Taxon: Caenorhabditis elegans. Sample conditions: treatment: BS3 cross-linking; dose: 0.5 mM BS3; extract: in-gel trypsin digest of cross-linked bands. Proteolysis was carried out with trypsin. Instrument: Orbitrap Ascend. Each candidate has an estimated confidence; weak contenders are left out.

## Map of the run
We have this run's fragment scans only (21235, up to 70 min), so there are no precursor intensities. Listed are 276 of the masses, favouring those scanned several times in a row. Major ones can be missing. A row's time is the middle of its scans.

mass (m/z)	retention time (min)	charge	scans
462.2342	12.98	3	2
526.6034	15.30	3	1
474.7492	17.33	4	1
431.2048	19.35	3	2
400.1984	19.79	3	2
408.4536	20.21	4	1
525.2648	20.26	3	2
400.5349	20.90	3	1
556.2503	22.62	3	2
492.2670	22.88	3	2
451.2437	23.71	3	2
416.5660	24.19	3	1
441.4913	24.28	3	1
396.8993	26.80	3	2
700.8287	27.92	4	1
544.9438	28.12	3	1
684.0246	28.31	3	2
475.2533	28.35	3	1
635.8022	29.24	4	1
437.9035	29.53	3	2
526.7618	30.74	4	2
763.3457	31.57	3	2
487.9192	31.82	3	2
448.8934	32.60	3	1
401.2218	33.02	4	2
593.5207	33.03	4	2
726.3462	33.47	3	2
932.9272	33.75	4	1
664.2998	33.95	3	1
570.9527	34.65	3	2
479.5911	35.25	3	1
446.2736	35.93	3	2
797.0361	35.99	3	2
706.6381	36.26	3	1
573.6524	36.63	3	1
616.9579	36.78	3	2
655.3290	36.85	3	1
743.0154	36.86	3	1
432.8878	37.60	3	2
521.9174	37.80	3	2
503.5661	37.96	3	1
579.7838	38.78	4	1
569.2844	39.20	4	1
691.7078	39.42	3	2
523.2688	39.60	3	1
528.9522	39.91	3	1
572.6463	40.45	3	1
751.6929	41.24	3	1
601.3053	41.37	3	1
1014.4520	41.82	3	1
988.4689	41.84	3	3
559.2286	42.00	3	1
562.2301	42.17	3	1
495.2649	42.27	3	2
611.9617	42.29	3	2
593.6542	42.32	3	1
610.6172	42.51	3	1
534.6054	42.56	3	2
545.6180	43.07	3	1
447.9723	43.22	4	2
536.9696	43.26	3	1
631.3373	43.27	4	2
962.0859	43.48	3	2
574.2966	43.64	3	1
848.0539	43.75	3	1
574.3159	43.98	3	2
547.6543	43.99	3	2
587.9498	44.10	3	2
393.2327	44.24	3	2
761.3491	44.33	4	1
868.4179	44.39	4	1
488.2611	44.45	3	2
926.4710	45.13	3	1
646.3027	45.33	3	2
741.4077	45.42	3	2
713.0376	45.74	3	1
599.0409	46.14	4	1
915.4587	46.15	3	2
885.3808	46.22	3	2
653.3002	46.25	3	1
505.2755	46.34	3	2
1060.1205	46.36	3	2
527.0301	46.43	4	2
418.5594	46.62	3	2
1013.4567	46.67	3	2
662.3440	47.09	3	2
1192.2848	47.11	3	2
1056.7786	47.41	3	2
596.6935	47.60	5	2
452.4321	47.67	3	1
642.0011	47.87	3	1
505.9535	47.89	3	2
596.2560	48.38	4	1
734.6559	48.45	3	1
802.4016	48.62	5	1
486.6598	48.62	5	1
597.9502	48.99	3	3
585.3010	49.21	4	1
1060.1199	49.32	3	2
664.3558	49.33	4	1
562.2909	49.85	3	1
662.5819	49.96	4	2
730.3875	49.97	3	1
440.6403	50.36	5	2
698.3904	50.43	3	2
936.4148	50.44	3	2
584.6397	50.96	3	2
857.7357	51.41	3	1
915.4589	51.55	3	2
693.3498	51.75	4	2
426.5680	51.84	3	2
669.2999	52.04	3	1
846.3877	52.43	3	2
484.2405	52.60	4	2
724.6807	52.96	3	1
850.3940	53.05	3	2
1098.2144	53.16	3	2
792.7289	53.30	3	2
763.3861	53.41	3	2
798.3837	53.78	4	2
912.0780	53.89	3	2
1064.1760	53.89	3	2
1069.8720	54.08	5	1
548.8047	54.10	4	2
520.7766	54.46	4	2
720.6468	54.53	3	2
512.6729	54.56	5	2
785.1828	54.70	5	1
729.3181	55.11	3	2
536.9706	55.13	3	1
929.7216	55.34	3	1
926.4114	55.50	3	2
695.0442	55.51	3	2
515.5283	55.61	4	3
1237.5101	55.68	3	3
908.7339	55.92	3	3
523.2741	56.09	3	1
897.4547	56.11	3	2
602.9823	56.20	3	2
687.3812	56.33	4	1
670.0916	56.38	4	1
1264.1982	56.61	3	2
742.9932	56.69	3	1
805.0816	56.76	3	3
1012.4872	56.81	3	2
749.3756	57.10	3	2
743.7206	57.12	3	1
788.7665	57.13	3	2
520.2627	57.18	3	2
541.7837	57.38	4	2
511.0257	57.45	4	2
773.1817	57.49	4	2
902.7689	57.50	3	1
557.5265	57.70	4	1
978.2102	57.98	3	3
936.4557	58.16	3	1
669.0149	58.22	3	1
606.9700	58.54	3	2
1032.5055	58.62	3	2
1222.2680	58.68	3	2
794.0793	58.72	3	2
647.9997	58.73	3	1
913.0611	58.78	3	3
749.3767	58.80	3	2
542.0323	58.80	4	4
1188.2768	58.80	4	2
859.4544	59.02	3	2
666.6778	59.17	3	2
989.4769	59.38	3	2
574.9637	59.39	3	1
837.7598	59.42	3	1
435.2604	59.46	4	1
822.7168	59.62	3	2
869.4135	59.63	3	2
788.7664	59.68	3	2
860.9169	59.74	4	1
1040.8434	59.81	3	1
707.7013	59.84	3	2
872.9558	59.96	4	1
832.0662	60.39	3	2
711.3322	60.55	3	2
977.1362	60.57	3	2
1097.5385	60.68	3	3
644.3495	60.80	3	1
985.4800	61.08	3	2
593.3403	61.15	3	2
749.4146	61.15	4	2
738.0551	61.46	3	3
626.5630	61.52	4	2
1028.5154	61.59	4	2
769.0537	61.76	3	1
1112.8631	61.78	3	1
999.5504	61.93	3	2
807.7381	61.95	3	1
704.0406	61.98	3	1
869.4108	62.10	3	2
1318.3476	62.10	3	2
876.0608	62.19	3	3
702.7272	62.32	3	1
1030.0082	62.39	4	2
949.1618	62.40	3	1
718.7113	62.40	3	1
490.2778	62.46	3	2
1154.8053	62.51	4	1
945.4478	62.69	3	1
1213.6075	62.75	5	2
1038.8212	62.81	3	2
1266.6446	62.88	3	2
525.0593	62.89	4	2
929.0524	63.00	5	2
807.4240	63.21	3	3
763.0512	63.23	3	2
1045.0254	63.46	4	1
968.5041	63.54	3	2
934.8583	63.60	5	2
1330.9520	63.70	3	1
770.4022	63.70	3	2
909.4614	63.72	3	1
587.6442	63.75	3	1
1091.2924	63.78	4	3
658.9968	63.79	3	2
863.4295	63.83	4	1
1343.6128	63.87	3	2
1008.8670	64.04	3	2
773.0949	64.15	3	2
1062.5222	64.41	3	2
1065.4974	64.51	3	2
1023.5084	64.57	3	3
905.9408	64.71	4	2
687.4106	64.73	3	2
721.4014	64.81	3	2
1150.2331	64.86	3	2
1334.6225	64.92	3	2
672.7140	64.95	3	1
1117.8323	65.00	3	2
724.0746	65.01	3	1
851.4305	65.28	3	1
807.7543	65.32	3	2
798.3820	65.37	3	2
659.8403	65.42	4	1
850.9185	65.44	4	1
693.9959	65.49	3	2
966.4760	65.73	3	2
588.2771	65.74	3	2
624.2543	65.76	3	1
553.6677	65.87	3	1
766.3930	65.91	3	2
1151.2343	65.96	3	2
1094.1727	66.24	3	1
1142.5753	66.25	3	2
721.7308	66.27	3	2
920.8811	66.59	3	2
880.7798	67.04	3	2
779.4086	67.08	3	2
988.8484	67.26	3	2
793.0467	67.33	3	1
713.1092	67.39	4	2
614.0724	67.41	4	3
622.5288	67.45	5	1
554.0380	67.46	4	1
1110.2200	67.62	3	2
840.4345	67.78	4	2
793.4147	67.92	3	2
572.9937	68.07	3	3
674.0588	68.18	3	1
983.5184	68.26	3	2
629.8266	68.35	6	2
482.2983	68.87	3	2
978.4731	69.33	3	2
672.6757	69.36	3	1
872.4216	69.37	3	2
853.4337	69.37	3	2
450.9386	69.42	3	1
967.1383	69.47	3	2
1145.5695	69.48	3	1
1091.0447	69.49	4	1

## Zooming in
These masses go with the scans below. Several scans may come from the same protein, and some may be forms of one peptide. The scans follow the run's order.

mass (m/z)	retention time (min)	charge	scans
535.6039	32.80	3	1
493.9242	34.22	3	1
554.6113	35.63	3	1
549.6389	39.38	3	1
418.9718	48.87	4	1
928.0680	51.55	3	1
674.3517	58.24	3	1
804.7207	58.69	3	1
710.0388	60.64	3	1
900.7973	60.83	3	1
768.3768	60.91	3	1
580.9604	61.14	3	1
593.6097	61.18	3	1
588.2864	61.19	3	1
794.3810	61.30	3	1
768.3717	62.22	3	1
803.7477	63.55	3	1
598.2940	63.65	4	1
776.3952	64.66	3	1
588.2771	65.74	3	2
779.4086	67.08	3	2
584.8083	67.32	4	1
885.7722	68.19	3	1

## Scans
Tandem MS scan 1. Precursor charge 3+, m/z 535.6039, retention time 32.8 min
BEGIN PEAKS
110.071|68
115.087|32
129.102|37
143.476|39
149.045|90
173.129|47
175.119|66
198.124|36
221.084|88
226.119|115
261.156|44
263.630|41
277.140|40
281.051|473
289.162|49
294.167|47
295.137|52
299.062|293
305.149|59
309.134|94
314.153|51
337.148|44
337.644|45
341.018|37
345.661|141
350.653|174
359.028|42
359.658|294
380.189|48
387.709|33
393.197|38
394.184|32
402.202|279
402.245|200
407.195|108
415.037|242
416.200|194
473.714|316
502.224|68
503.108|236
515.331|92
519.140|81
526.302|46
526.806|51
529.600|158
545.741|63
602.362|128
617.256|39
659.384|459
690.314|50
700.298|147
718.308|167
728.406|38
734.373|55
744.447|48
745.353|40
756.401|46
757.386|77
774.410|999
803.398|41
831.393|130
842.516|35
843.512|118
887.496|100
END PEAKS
Best match: EAPYDPSKDSILNR
Confidence: fairly high, 90%
Alternatives: n/a
From: Probable V-type proton ATPase subunit F (vha-9, Q23680)
Peak labels:
  175.119 y1
  289.162 y2
  402.245 y3
  502.224 b9++
  515.331 y4
  529.600 precursor-H2O+++
  545.741 b10++
  602.362 y5

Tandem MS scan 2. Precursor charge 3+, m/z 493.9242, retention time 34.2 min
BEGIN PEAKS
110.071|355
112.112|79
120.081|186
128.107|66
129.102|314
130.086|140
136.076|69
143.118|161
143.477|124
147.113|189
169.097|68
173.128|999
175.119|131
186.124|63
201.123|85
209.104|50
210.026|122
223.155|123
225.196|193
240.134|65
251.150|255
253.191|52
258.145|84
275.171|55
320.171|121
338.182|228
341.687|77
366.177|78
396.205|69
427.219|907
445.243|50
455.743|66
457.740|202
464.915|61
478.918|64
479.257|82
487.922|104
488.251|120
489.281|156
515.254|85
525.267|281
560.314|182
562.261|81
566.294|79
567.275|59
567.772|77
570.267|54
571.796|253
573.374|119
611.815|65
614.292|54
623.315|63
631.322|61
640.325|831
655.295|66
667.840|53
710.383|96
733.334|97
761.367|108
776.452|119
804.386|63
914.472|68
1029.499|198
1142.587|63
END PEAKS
Best match: SIHLDGFK(+57.02)SYQK
Confidence: fairly high, 90%
Alternatives: n/a
From: Mitotic chromosome and X-chromosome-associated protein mix-1 (mix-1, Q09591)
Peak labels:
  110.071 imm(H)
  120.081 imm(F)
  129.102 y1-H2O
  130.086 y1-NH3
  136.076 imm(Y)
  147.113 y1
  173.128 a2
  201.123 b2
  223.155 internal IH-CO
  251.150 internal IH
  258.145 y2-NH3
  275.171 y2
  320.171 b3-H2O
  338.182 b3
  366.177 internal HLD
  427.219 y10+++
  457.740 y7++
  464.915 y11+++
  487.922 precursor-H2O+++
  488.251 precursor-NH3+++
  515.254 y8++
  525.267 y4
  566.294 b5
  571.796 y9++
  623.315 b6
  631.322 y10-H2O++
  640.325 y10++
  710.383 y5
  914.472 y7
  1029.499 y8
  1142.587 y9

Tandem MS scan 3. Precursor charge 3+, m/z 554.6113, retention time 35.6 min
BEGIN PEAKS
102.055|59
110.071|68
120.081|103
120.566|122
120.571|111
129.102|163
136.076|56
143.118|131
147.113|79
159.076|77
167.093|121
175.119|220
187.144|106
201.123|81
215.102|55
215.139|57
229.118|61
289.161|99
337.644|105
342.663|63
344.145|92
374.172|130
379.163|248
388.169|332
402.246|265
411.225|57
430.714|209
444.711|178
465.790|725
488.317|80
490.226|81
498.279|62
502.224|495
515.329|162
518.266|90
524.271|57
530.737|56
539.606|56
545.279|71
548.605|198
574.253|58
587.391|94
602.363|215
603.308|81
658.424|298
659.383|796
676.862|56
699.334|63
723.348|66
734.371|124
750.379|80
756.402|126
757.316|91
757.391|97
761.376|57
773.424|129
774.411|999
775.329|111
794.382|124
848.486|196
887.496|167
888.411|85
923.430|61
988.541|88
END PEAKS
Best match: no confident match

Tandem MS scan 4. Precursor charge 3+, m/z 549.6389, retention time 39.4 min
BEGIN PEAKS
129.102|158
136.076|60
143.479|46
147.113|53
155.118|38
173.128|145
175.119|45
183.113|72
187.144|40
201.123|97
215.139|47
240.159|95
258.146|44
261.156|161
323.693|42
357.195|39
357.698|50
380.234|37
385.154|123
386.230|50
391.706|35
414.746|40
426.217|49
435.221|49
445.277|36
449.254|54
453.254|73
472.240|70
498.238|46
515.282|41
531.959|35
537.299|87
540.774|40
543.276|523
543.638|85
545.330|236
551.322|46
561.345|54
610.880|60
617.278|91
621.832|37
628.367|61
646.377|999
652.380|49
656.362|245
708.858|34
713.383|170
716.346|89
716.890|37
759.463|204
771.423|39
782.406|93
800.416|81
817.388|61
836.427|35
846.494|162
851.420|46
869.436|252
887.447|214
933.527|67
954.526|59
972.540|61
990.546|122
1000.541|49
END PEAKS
Best match: not identified

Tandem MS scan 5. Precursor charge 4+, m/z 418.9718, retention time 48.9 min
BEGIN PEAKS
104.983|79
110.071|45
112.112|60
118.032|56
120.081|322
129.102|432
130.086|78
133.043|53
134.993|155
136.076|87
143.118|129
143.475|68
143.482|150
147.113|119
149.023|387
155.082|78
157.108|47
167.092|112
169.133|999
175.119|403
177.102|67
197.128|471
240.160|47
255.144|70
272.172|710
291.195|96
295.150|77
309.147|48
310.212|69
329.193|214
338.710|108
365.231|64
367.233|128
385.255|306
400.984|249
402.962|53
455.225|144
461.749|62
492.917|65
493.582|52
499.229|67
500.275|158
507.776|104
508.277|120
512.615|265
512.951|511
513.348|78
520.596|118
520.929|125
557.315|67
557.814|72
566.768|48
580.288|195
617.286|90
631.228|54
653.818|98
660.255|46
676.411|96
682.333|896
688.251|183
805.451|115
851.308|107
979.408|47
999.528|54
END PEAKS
Best match: (+57.02)-VLAESSSSNPMKLPR
Confidence: very low, 20%
Alternatives: VLAESSSSNPM(+57.02)KLPR (very low, 10%)
The doubt is over which residue is modified.
From: EGF-like domain-containing protein (lrp-2, O01768), if the peptide is right
Peak labels (first sequence):
  129.102 a1
  157.108 y1-H2O
  175.119 y1
  255.144 y2-NH3
  272.172 y2
  385.255 y3
  513.348 y4

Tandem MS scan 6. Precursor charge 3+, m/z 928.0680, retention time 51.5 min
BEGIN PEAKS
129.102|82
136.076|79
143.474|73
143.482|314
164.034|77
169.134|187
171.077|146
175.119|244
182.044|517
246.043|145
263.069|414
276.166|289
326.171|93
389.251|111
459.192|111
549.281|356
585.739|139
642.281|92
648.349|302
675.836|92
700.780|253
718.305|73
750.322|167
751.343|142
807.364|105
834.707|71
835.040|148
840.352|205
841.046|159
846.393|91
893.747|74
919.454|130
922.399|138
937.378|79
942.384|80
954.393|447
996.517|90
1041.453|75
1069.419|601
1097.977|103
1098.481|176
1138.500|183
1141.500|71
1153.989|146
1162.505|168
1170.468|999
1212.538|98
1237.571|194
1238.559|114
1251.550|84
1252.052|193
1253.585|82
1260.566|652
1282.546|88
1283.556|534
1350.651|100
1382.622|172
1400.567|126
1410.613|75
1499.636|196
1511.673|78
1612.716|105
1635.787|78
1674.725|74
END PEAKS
Best match: no confident match

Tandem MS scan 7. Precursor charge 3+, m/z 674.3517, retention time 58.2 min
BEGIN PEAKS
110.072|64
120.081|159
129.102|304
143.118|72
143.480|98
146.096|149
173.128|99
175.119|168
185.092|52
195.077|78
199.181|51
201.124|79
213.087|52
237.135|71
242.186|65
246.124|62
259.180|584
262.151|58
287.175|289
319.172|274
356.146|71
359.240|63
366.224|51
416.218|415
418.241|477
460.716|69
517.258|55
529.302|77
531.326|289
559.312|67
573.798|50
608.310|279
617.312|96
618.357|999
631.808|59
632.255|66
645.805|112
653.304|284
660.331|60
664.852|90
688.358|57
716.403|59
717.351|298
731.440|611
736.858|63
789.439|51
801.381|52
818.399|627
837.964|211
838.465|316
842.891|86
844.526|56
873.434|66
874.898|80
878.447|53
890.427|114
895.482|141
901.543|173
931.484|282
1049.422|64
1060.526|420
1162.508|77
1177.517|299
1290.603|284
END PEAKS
Best match: no confident match

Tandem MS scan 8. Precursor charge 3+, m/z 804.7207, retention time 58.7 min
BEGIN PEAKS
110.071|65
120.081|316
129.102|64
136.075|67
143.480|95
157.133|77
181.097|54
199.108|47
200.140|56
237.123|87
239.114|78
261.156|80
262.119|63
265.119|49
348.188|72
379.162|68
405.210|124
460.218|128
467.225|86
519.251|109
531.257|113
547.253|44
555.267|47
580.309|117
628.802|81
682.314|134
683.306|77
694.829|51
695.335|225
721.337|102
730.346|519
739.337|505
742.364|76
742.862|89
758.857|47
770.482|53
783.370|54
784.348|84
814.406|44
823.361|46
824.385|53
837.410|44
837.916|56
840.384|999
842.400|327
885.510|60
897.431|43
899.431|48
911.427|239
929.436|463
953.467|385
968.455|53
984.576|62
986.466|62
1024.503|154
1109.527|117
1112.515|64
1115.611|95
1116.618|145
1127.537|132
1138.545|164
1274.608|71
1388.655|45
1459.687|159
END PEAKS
Best match: no reliable match

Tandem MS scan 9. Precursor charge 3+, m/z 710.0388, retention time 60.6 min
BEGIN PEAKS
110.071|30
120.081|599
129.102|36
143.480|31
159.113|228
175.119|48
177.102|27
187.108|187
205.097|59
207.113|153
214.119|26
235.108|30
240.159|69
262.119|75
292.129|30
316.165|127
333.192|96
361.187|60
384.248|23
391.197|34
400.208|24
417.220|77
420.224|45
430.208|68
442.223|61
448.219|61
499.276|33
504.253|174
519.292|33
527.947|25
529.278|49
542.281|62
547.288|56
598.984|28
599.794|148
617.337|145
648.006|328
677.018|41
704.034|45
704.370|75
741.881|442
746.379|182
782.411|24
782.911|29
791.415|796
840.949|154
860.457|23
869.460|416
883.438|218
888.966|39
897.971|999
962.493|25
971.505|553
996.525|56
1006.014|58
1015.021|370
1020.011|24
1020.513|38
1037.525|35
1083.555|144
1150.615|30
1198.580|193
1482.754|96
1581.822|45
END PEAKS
Best match: unassigned

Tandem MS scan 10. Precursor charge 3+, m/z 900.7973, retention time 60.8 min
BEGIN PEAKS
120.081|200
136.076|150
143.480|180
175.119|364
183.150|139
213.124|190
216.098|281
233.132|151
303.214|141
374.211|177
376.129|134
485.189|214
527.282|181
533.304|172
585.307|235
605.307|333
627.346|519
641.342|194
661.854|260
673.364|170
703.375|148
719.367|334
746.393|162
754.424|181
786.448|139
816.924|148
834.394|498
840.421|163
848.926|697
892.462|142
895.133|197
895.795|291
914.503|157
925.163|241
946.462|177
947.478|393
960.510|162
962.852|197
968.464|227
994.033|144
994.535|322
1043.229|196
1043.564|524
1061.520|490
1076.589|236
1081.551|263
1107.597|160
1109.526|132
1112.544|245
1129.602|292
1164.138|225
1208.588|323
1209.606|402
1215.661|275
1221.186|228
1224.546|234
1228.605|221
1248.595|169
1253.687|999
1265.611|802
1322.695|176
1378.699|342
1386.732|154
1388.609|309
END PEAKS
Best match: PTRPFFIGVVRSESEDHSHPHLR
Confidence: very low, 25%
Alternatives: n/a
Peak labels:
  120.081 imm(F)
  175.119 y1
  746.393 b6
  834.394 y14-H2O++
  895.133 precursor-NH3+++
  1109.526 y9-H2O

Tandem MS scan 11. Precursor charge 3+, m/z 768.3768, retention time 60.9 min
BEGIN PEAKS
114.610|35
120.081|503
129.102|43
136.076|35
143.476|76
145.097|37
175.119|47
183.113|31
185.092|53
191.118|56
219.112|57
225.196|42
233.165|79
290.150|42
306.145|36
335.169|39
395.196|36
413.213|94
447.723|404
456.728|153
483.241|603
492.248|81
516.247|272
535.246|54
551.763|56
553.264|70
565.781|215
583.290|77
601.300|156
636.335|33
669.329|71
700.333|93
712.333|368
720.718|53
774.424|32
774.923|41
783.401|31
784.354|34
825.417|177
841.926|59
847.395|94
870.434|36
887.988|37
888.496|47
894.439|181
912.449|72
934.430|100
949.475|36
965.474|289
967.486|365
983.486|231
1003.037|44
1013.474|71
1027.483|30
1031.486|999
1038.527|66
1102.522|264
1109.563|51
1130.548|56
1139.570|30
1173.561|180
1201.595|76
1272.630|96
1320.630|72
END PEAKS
Best match: MMPLSAEISAVAAPSFFSAM(+15.99)TK
Confidence: low, 40%
Alternatives: n/a
Peak labels:
  120.081 imm(F)
  129.102 y1-H2O
  306.145 internal FSA
  395.196 y3
  516.247 y9++
  535.246 y5-H2O
  551.763 y10++
  553.264 y5
  636.335 y6-CH4SO
  700.333 y6
  783.401 y7-CH4SO
  847.395 y7
  870.434 y8-CH4SO
  934.430 y8
  967.486 y9-CH4SO
  1013.474 b10-H2O
  1031.486 b10
  1038.527 y10-CH4SO
  1102.522 y10
  1109.563 y11-CH4SO
  1130.548 b11
  1173.561 y11
  1201.595 b12
  1272.630 b13

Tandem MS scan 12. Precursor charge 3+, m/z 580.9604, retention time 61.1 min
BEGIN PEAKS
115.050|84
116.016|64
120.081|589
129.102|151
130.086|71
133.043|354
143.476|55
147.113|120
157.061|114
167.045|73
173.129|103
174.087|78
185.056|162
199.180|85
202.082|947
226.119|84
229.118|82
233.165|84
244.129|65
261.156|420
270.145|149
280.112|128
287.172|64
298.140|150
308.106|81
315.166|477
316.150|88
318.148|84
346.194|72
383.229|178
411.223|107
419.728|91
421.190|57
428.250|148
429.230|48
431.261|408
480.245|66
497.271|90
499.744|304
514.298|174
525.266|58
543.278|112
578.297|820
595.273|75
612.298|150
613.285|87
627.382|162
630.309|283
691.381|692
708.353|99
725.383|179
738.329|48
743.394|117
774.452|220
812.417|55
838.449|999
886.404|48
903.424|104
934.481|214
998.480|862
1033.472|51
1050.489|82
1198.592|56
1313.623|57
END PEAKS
Best match: SNILDSIC(+57.02)FIM(+15.99)GINK
Confidence: high, 99%
Alternatives: n/a
From: Mitotic chromosome and X-chromosome-associated protein mix-1 (mix-1, Q09591)
Peak labels:
  120.081 imm(F)
  129.102 y1-H2O
  130.086 y1-NH3
  133.043 imm(C(cam))
  147.113 y1
  174.087 a2
  185.056 b2-NH3
  202.082 b2
  229.118 internal LD
  244.129 y2-NH3
  261.156 y2
  280.112 internal C(+57.02)F-CO
  287.172 a3
  298.140 b3-NH3
  308.106 internal C(+57.02)F
  315.166 b3
  316.150 internal LDS
  318.148 internal IM(+15.99)G
  346.194 y6++
  411.223 b4-NH3
  419.728 y7++
  421.190 internal IC(+57.02)F
  428.250 b4
  431.261 y4
  499.744 y8++
  514.298 y5-CH4SO
  525.266 b5-H2O
  543.278 b5
  578.297 y5
  612.298 b6-H2O
  613.285 b6-NH3
  627.382 y6-CH4SO
  630.309 b6
  691.381 y6
  725.383 b7-H2O
  743.394 b7
  774.452 y7-CH4SO
  838.449 y7
  886.404 b8-NH3
  903.424 b8
  934.481 y8-CH4SO
  998.480 y8
  1033.472 b9-NH3
  1050.489 b9
  1198.592 y10
  1313.623 y11

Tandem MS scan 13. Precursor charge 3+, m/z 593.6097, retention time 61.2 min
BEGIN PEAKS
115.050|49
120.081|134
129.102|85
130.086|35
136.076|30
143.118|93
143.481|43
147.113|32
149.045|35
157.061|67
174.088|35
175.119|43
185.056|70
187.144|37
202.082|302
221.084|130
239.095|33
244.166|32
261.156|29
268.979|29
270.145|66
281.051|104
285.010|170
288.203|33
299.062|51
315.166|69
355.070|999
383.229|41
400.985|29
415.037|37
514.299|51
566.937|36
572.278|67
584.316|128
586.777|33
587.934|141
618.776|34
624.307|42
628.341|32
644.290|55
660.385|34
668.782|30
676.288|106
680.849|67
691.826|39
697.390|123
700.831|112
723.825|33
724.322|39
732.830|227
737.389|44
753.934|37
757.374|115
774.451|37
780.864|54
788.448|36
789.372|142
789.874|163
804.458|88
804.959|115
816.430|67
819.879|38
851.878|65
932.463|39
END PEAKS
Best match: SNILDSIC(+57.02)FIM(+15.99)GINK and a calcium ion in place of two protons (+37.947 Da), position not fixed by the fragments
Confidence: very low, 35%
Alternatives: n/a
From: Mitotic chromosome and X-chromosome-associated protein mix-1 (mix-1, Q09591), if the peptide is right
Peak labels:
  120.081 imm(F)
  129.102 y1-H2O
  130.086 y1-NH3
  147.113 y1
  174.088 a2
  185.056 b2-NH3
  202.082 b2
  261.156 y2
  315.166 b3
  514.299 y5-CH4SO
  572.278 precursor-CH4SO+++
  587.934 precursor-NH3+++
  644.290 y11-CH4SO++
  676.288 y11++
  700.831 y12-CH4SO++
  723.825 y12-H2O++
  724.322 y12-NH3++
  732.830 y12++
  757.374 y13-CH4SO++
  774.451 y7-CH4SO
  780.864 y13-NH3++
  789.372 y13++
  789.874 y13++ iso1

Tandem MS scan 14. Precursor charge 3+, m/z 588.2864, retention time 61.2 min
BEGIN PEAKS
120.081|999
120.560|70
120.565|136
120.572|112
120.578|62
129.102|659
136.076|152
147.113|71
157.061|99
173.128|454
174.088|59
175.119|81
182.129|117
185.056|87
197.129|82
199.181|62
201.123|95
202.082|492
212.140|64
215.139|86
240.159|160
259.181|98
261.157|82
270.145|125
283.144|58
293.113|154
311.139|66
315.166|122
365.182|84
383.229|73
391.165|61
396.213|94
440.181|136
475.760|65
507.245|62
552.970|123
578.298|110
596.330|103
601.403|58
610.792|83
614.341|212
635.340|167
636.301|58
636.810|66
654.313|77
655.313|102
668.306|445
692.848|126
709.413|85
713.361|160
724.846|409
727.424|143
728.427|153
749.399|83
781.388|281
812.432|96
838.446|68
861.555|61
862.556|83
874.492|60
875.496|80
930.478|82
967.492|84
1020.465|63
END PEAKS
Best match: no peptide assigned

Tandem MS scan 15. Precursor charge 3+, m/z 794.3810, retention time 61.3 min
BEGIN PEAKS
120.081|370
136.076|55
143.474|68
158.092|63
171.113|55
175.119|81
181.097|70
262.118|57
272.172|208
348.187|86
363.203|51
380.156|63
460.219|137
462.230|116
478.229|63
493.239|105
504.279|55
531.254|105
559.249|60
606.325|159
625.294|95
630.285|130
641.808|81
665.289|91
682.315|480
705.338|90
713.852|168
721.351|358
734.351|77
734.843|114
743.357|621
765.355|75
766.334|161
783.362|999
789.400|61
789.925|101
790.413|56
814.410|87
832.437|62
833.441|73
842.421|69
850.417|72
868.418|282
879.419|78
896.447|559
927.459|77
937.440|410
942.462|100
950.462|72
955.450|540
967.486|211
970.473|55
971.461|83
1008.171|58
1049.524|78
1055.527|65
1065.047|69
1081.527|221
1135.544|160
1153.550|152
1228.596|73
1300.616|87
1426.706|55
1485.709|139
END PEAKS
Best match: no peptide assigned

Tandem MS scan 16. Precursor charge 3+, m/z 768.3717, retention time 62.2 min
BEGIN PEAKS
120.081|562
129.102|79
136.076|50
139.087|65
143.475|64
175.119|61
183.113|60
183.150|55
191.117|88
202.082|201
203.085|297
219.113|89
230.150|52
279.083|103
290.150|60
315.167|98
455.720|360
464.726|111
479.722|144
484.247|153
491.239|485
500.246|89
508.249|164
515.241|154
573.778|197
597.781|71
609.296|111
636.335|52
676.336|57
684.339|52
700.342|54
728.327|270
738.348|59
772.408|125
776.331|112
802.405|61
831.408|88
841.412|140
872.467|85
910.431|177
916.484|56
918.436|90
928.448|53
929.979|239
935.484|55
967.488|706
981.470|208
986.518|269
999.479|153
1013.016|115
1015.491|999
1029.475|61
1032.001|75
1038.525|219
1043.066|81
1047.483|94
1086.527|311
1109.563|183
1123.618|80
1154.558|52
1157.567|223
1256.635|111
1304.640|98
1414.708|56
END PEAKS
Best match: MM(+15.99)PLSAEISAVAAPSFFSAMTK
Confidence: very low, 25%
Alternatives: M(+15.99)MPLSAEISAVAAPSFFSAMTK (very low, 10%)
The doubt is over which residue is modified.
Peak labels (first sequence):
  120.081 imm(F)
  129.102 y1-H2O
  230.150 y2-H2O
  279.083 b2
  508.249 y9++
  684.339 y6
  776.331 b7
  831.408 y7
  918.436 y8
  1013.016 y20++
  1015.491 y9
  1029.475 b10-H2O
  1047.483 b10
  1086.527 y10
  1157.567 y11
  1256.635 y12
  1414.708 y14

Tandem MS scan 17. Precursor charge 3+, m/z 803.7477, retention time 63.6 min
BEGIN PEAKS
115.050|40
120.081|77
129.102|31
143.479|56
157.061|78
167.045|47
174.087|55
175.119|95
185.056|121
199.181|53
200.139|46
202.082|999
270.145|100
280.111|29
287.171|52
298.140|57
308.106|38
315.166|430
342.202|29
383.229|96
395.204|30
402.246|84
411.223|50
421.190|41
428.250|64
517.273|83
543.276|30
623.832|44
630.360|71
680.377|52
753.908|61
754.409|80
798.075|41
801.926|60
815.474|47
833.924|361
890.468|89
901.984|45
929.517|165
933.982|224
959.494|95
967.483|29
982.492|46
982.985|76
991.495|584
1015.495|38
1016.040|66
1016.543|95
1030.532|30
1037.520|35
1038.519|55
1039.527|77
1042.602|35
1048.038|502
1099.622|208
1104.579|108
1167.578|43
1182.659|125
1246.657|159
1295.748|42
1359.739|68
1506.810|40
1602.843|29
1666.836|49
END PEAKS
Compared with scan 12, this peptide measures about 668.36 Da heavier. Recurring here: that scan's b2, b3, b4 and b5. Moved by the same mass: that scan's y1 to 815.474 (y6 here), y2 to 929.517 (y7 here), y4 to 1099.622 (y9 here), y5 to 1246.657 (y10 here), y6 to 1359.739 (y11 here).
Best match: SNILDSIC(+57.02)FIM(+15.99)GINK(+57.02)LDNIR
Confidence: fairly high, 90%
Alternatives: n/a
From: Mitotic chromosome and X-chromosome-associated protein mix-1 (mix-1, Q09591)
Peak labels:
  120.081 imm(F)
  174.087 a2
  175.119 y1
  185.056 b2-NH3
  202.082 b2
  280.111 internal C(+57.02)F-CO
  287.171 a3
  298.140 b3-NH3
  308.106 internal C(+57.02)F
  315.166 b3
  342.202 internal ILD
  402.246 y3
  411.223 b4-NH3
  421.190 internal IC(+57.02)F
  428.250 b4
  517.273 y4
  543.276 b5
  623.832 y10++
  630.360 y5
  680.377 y11++
  753.908 y12++
  754.409 y12++ iso1
  798.075 precursor-NH3+++
  801.926 y13-CH4SO++
  815.474 y6
  833.924 y13++
  890.468 y14++
  901.984 y15-CH4SO++
  929.517 y7
  933.982 y15++
  959.494 y16-CH4SO++
  982.492 y16-H2O++
  982.985 y16-NH3++
  991.495 y16++
  1016.040 y17-CH4SO++
  1016.543 y17-CH4SO++ iso1
  1039.527 y17-NH3++
  1042.602 y8
  1048.038 y17++
  1099.622 y9
  1104.579 y18++
  1182.659 y10-CH4SO
  1246.657 y10
  1295.748 y11-CH4SO
  1359.739 y11
  1506.810 y12
  1602.843 y13-CH4SO
  1666.836 y13

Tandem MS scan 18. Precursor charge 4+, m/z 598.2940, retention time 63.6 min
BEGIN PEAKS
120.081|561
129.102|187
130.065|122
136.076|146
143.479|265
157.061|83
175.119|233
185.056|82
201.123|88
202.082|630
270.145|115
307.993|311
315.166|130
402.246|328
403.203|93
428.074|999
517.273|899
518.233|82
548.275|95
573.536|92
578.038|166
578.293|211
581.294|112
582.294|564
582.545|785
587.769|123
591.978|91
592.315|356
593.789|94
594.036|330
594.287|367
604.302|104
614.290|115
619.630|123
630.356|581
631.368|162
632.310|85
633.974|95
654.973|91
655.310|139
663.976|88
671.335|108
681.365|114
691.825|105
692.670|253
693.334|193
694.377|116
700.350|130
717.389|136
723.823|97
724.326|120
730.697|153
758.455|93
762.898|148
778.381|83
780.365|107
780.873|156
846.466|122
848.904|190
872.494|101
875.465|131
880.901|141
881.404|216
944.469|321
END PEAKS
Best match: SNILDSIC(+57.02)FIM(+15.99)GINKLDNIR + a calcium ion in place of two protons (+37.947 Da) (site open)
Confidence: low, 40%
Alternatives: n/a
From: Mitotic chromosome and X-chromosome-associated protein mix-1 (mix-1, Q09591), if the peptide is right
Peak labels:
  120.081 imm(F)
  175.119 y1
  185.056 b2-NH3
  202.082 b2
  315.166 b3
  402.246 y3
  517.273 y4
  582.294 precursor-CH4SO++++
  582.545 precursor-CH4SO++++ iso1
  593.789 precursor-H2O++++
  594.036 precursor-NH3++++
  594.287 precursor-NH3++++ iso1
  630.356 y5
  654.973 y16+++
  655.310 y16+++ iso1
  692.670 y17+++
  758.455 y6
  872.494 y7
  880.901 b15++
  881.404 b15++ iso1

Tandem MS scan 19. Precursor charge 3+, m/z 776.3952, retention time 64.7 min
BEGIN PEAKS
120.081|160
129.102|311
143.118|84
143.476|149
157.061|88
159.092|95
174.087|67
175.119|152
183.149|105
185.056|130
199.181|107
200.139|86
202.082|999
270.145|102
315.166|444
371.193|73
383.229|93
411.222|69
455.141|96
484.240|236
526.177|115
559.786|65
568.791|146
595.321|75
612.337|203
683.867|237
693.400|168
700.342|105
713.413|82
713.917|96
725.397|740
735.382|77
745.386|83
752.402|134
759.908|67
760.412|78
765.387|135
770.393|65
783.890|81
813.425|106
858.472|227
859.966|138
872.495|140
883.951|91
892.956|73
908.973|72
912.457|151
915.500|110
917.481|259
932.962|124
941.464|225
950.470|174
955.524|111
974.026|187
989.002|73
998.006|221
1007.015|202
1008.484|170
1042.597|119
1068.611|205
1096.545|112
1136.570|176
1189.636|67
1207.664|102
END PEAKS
Best match: SNILDSIC(+47.98)FIMGINKLDNIR
Confidence: very low, 35%
Alternatives: n/a
From: Mitotic chromosome and X-chromosome-associated protein mix-1 (mix-1, Q09591), if the peptide is right
Peak labels:
  120.081 imm(F)
  174.087 a2
  175.119 y1
  185.056 b2-NH3
  202.082 b2
  315.166 b3
  411.222 b4-NH3
  770.393 precursor-H2O+++
  783.890 y13-H2O++
  872.495 y7
  883.951 y15-H2O++
  892.956 y15++
  941.464 y16-H2O++
  950.470 y16++
  998.006 y17-H2O++
  1007.015 y17++
  1042.597 y9

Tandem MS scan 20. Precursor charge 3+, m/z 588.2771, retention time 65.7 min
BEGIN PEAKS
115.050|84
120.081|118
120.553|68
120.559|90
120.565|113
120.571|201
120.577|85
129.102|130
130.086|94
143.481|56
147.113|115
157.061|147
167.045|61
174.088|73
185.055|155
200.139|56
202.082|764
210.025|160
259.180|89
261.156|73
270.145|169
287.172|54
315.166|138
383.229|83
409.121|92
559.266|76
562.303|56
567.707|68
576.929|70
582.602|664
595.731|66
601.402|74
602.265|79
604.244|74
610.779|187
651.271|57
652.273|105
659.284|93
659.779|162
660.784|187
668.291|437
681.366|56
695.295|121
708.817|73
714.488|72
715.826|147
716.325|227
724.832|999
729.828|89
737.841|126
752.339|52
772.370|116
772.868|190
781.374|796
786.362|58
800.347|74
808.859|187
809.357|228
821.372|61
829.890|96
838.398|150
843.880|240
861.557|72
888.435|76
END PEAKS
Compared with scan 12, this peptide measures about 21.95 Da heavier. Shared peaks include scan 12's b2, b3, y1 and y2.
Best match: SNILDSIC(+57.02)FIMGINK + a calcium ion in place of two protons (+37.947 Da) (site open)
Confidence: fairly high, 90%
Alternatives: n/a
From: Mitotic chromosome and X-chromosome-associated protein mix-1 (mix-1, Q09591)
Peak labels:
  120.081 imm(F)
  129.102 y1-H2O
  130.086 y1-NH3
  147.113 y1
  174.088 a2
  185.055 b2-NH3
  202.082 b2
  261.156 y2
  287.172 a3
  315.166 b3
  559.266 y14+++
  562.303 y5
  582.602 precursor-NH3+++
  659.284 y11-H2O++
  659.779 y11-NH3++
  668.291 y11++
  715.826 y12-H2O++
  716.325 y12-NH3++
  724.832 y12++
  772.370 y13-H2O++
  772.868 y13-NH3++
  781.374 y13++
  829.890 y14-NH3++
  838.398 y14++

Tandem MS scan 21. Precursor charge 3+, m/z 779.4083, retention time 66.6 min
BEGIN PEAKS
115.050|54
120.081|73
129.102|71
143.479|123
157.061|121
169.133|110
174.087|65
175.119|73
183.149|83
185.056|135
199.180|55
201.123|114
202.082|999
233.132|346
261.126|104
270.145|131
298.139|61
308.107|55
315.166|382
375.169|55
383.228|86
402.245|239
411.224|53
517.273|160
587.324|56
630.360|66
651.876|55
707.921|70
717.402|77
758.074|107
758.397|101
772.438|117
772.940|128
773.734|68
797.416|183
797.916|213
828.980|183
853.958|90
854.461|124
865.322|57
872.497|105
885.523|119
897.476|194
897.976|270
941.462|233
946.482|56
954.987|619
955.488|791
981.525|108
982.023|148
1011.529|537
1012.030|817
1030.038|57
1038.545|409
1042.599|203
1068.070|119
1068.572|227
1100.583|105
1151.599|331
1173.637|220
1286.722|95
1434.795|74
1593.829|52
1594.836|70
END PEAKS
Against scan 17, this peptide measures about 73.02 Da lighter. Shared peaks include scan 17's b2, b3, y1, y3, y4 and y5. Shifted by that mass, divided by the ion's charge: scan 17's y10 to 1173.637, y10++ to 587.324, y11 to 1286.722, y12++ to 717.402, y13 to 1593.829.
Best match: SNILDSIC(+57.02)FIMGINKLDNIR
Confidence: high, 99%
Alternatives: n/a
From: Mitotic chromosome and X-chromosome-associated protein mix-1 (mix-1, Q09591)
Peak labels:
  120.081 imm(F)
  174.087 a2
  175.119 y1
  185.056 b2-NH3
  201.123 internal SI
  202.082 b2
  298.139 b3-NH3
  308.107 internal C(+57.02)F
  315.166 b3
  402.245 y3
  411.224 b4-NH3
  517.273 y4
  587.324 y10++
  630.360 y5
  717.402 y12++
  773.734 precursor-NH3+++
  797.416 y13++
  797.916 y13++ iso1
  853.958 y14++
  854.461 y14++ iso1
  872.497 y7
  897.476 y15++
  897.976 y15++ iso1
  946.482 y16-NH3++
  954.987 y16++
  955.488 y16++ iso1
  1011.529 y17++
  1012.030 y17++ iso1
  1042.599 y9
  1068.070 y18++
  1068.572 y18++ iso1
  1173.637 y10
  1286.722 y11
  1593.829 y13
  1594.836 y13 iso1

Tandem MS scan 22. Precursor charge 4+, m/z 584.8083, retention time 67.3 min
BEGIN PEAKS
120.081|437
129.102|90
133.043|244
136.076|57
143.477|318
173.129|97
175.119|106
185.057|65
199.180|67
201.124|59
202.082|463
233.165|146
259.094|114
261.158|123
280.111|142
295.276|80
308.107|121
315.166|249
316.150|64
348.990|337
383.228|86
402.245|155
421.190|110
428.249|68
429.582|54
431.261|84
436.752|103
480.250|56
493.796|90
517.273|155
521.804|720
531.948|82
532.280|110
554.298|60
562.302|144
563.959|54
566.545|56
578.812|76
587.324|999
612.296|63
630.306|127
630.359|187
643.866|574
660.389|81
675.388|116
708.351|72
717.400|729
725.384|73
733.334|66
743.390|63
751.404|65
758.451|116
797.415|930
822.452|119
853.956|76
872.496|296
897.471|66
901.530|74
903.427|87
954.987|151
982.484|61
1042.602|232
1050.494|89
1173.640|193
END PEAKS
Same neutral mass as scan 21, in a different charge state. Recurring here: that scan's y9, y10, y10++, y12++, y13++, y14++, y15++ and y16++.
Best match: SNILDSIC(+57.02)FIMGINKLDNIR
Confidence: high, 99%
Alternatives: n/a
From: Mitotic chromosome and X-chromosome-associated protein mix-1 (mix-1, Q09591)
Peak labels:
  120.081 imm(F)
  133.043 imm(C(cam))
  173.129 internal SI-CO
  175.119 y1
  185.057 b2-NH3
  201.124 internal SI
  202.082 b2
  233.165 internal FI-CO
  261.158 internal FI
  280.111 internal C(+57.02)F-CO
  308.107 internal C(+57.02)F
  315.166 b3
  316.150 internal LDS
  402.245 y3
  421.190 internal IC(+57.02)F
  428.249 b4
  429.582 y11+++
  436.752 y7++
  517.273 y4
  521.804 y9++
  531.948 y13+++
  532.280 y13+++ iso1
  578.812 y10-NH3++
  587.324 y10++
  612.296 b6-H2O
  630.306 b6
  630.359 y5
  643.866 y11++
  717.400 y12++
  725.384 b7-H2O
  743.390 b7
  758.451 y6
  797.415 y13++
  853.956 y14++
  872.496 y7
  897.471 y15++
  903.427 b8
  954.987 y16++
  1042.602 y9
  1050.494 b9
  1173.640 y10

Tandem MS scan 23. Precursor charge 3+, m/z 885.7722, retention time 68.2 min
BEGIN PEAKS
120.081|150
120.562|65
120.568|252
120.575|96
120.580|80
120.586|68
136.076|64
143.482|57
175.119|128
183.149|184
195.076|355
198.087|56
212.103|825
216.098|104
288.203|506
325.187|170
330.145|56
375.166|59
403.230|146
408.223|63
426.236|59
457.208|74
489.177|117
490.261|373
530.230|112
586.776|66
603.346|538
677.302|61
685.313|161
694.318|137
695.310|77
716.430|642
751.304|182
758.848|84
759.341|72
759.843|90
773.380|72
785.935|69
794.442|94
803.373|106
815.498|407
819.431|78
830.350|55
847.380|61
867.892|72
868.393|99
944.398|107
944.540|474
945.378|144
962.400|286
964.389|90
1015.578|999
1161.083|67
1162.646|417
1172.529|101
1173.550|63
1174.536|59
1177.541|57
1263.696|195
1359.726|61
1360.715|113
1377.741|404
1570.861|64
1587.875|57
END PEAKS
Best match: none found

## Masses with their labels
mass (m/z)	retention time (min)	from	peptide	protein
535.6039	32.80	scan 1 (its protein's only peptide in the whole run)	EAPYDPSKDSILNR	vha-9 (rests on one peptide)
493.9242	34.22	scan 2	SIHLDGFK(+57.02)SYQK	mix-1
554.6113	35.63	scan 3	not assigned	-
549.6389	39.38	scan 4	not assigned	-
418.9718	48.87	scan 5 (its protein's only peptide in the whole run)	(+57.02)-VLAESSSSNPMKLPR (only a guess)	lrp-2, if the peptide is right (rests on one peptide)
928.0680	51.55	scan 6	not assigned	-
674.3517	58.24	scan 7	not assigned	-
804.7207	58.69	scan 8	not assigned	-
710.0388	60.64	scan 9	not assigned	-
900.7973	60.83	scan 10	PTRPFFIGVVRSESEDHSHPHLR (only a guess)	-
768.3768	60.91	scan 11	MMPLSAEISAVAAPSFFSAM(+15.99)TK (only a guess)	-
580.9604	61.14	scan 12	SNILDSIC(+57.02)FIM(+15.99)GINK	mix-1
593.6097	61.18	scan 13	SNILDSIC(+57.02)FIM(+15.99)GINK with a calcium ion in place of two protons (+37.947 Da); the site is not settled (only a guess)	mix-1, if the peptide is right
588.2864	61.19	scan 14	not assigned	-
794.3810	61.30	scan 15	not assigned	-
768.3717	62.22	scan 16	MM(+15.99)PLSAEISAVAAPSFFSAMTK (only a guess)	-
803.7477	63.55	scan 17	SNILDSIC(+57.02)FIM(+15.99)GINK(+57.02)LDNIR	mix-1
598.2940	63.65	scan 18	SNILDSIC(+57.02)FIM(+15.99)GINKLDNIR + a calcium ion in place of two protons (+37.947 Da) (site open) (only a guess)	mix-1, if the peptide is right
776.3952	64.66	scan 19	SNILDSIC(+47.98)FIMGINKLDNIR (only a guess)	mix-1, if the peptide is right
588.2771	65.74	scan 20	SNILDSIC(+57.02)FIMGINK plus a calcium ion in place of two protons (+37.947 Da), site not determined	mix-1
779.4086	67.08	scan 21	SNILDSIC(+57.02)FIMGINKLDNIR	mix-1
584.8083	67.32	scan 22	SNILDSIC(+57.02)FIMGINKLDNIR	mix-1
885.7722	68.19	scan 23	not assigned	-

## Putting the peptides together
- Scans 2, 12, 17, 20, 21 and 22: 3 peptides of Mitotic chromosome and X-chromosome-associated protein mix-1 (mix-1, Q09591). These scans cover residues 5-16 and 39-58 of its 1244 residues. Scans 13, 18 and 19 may belong here too.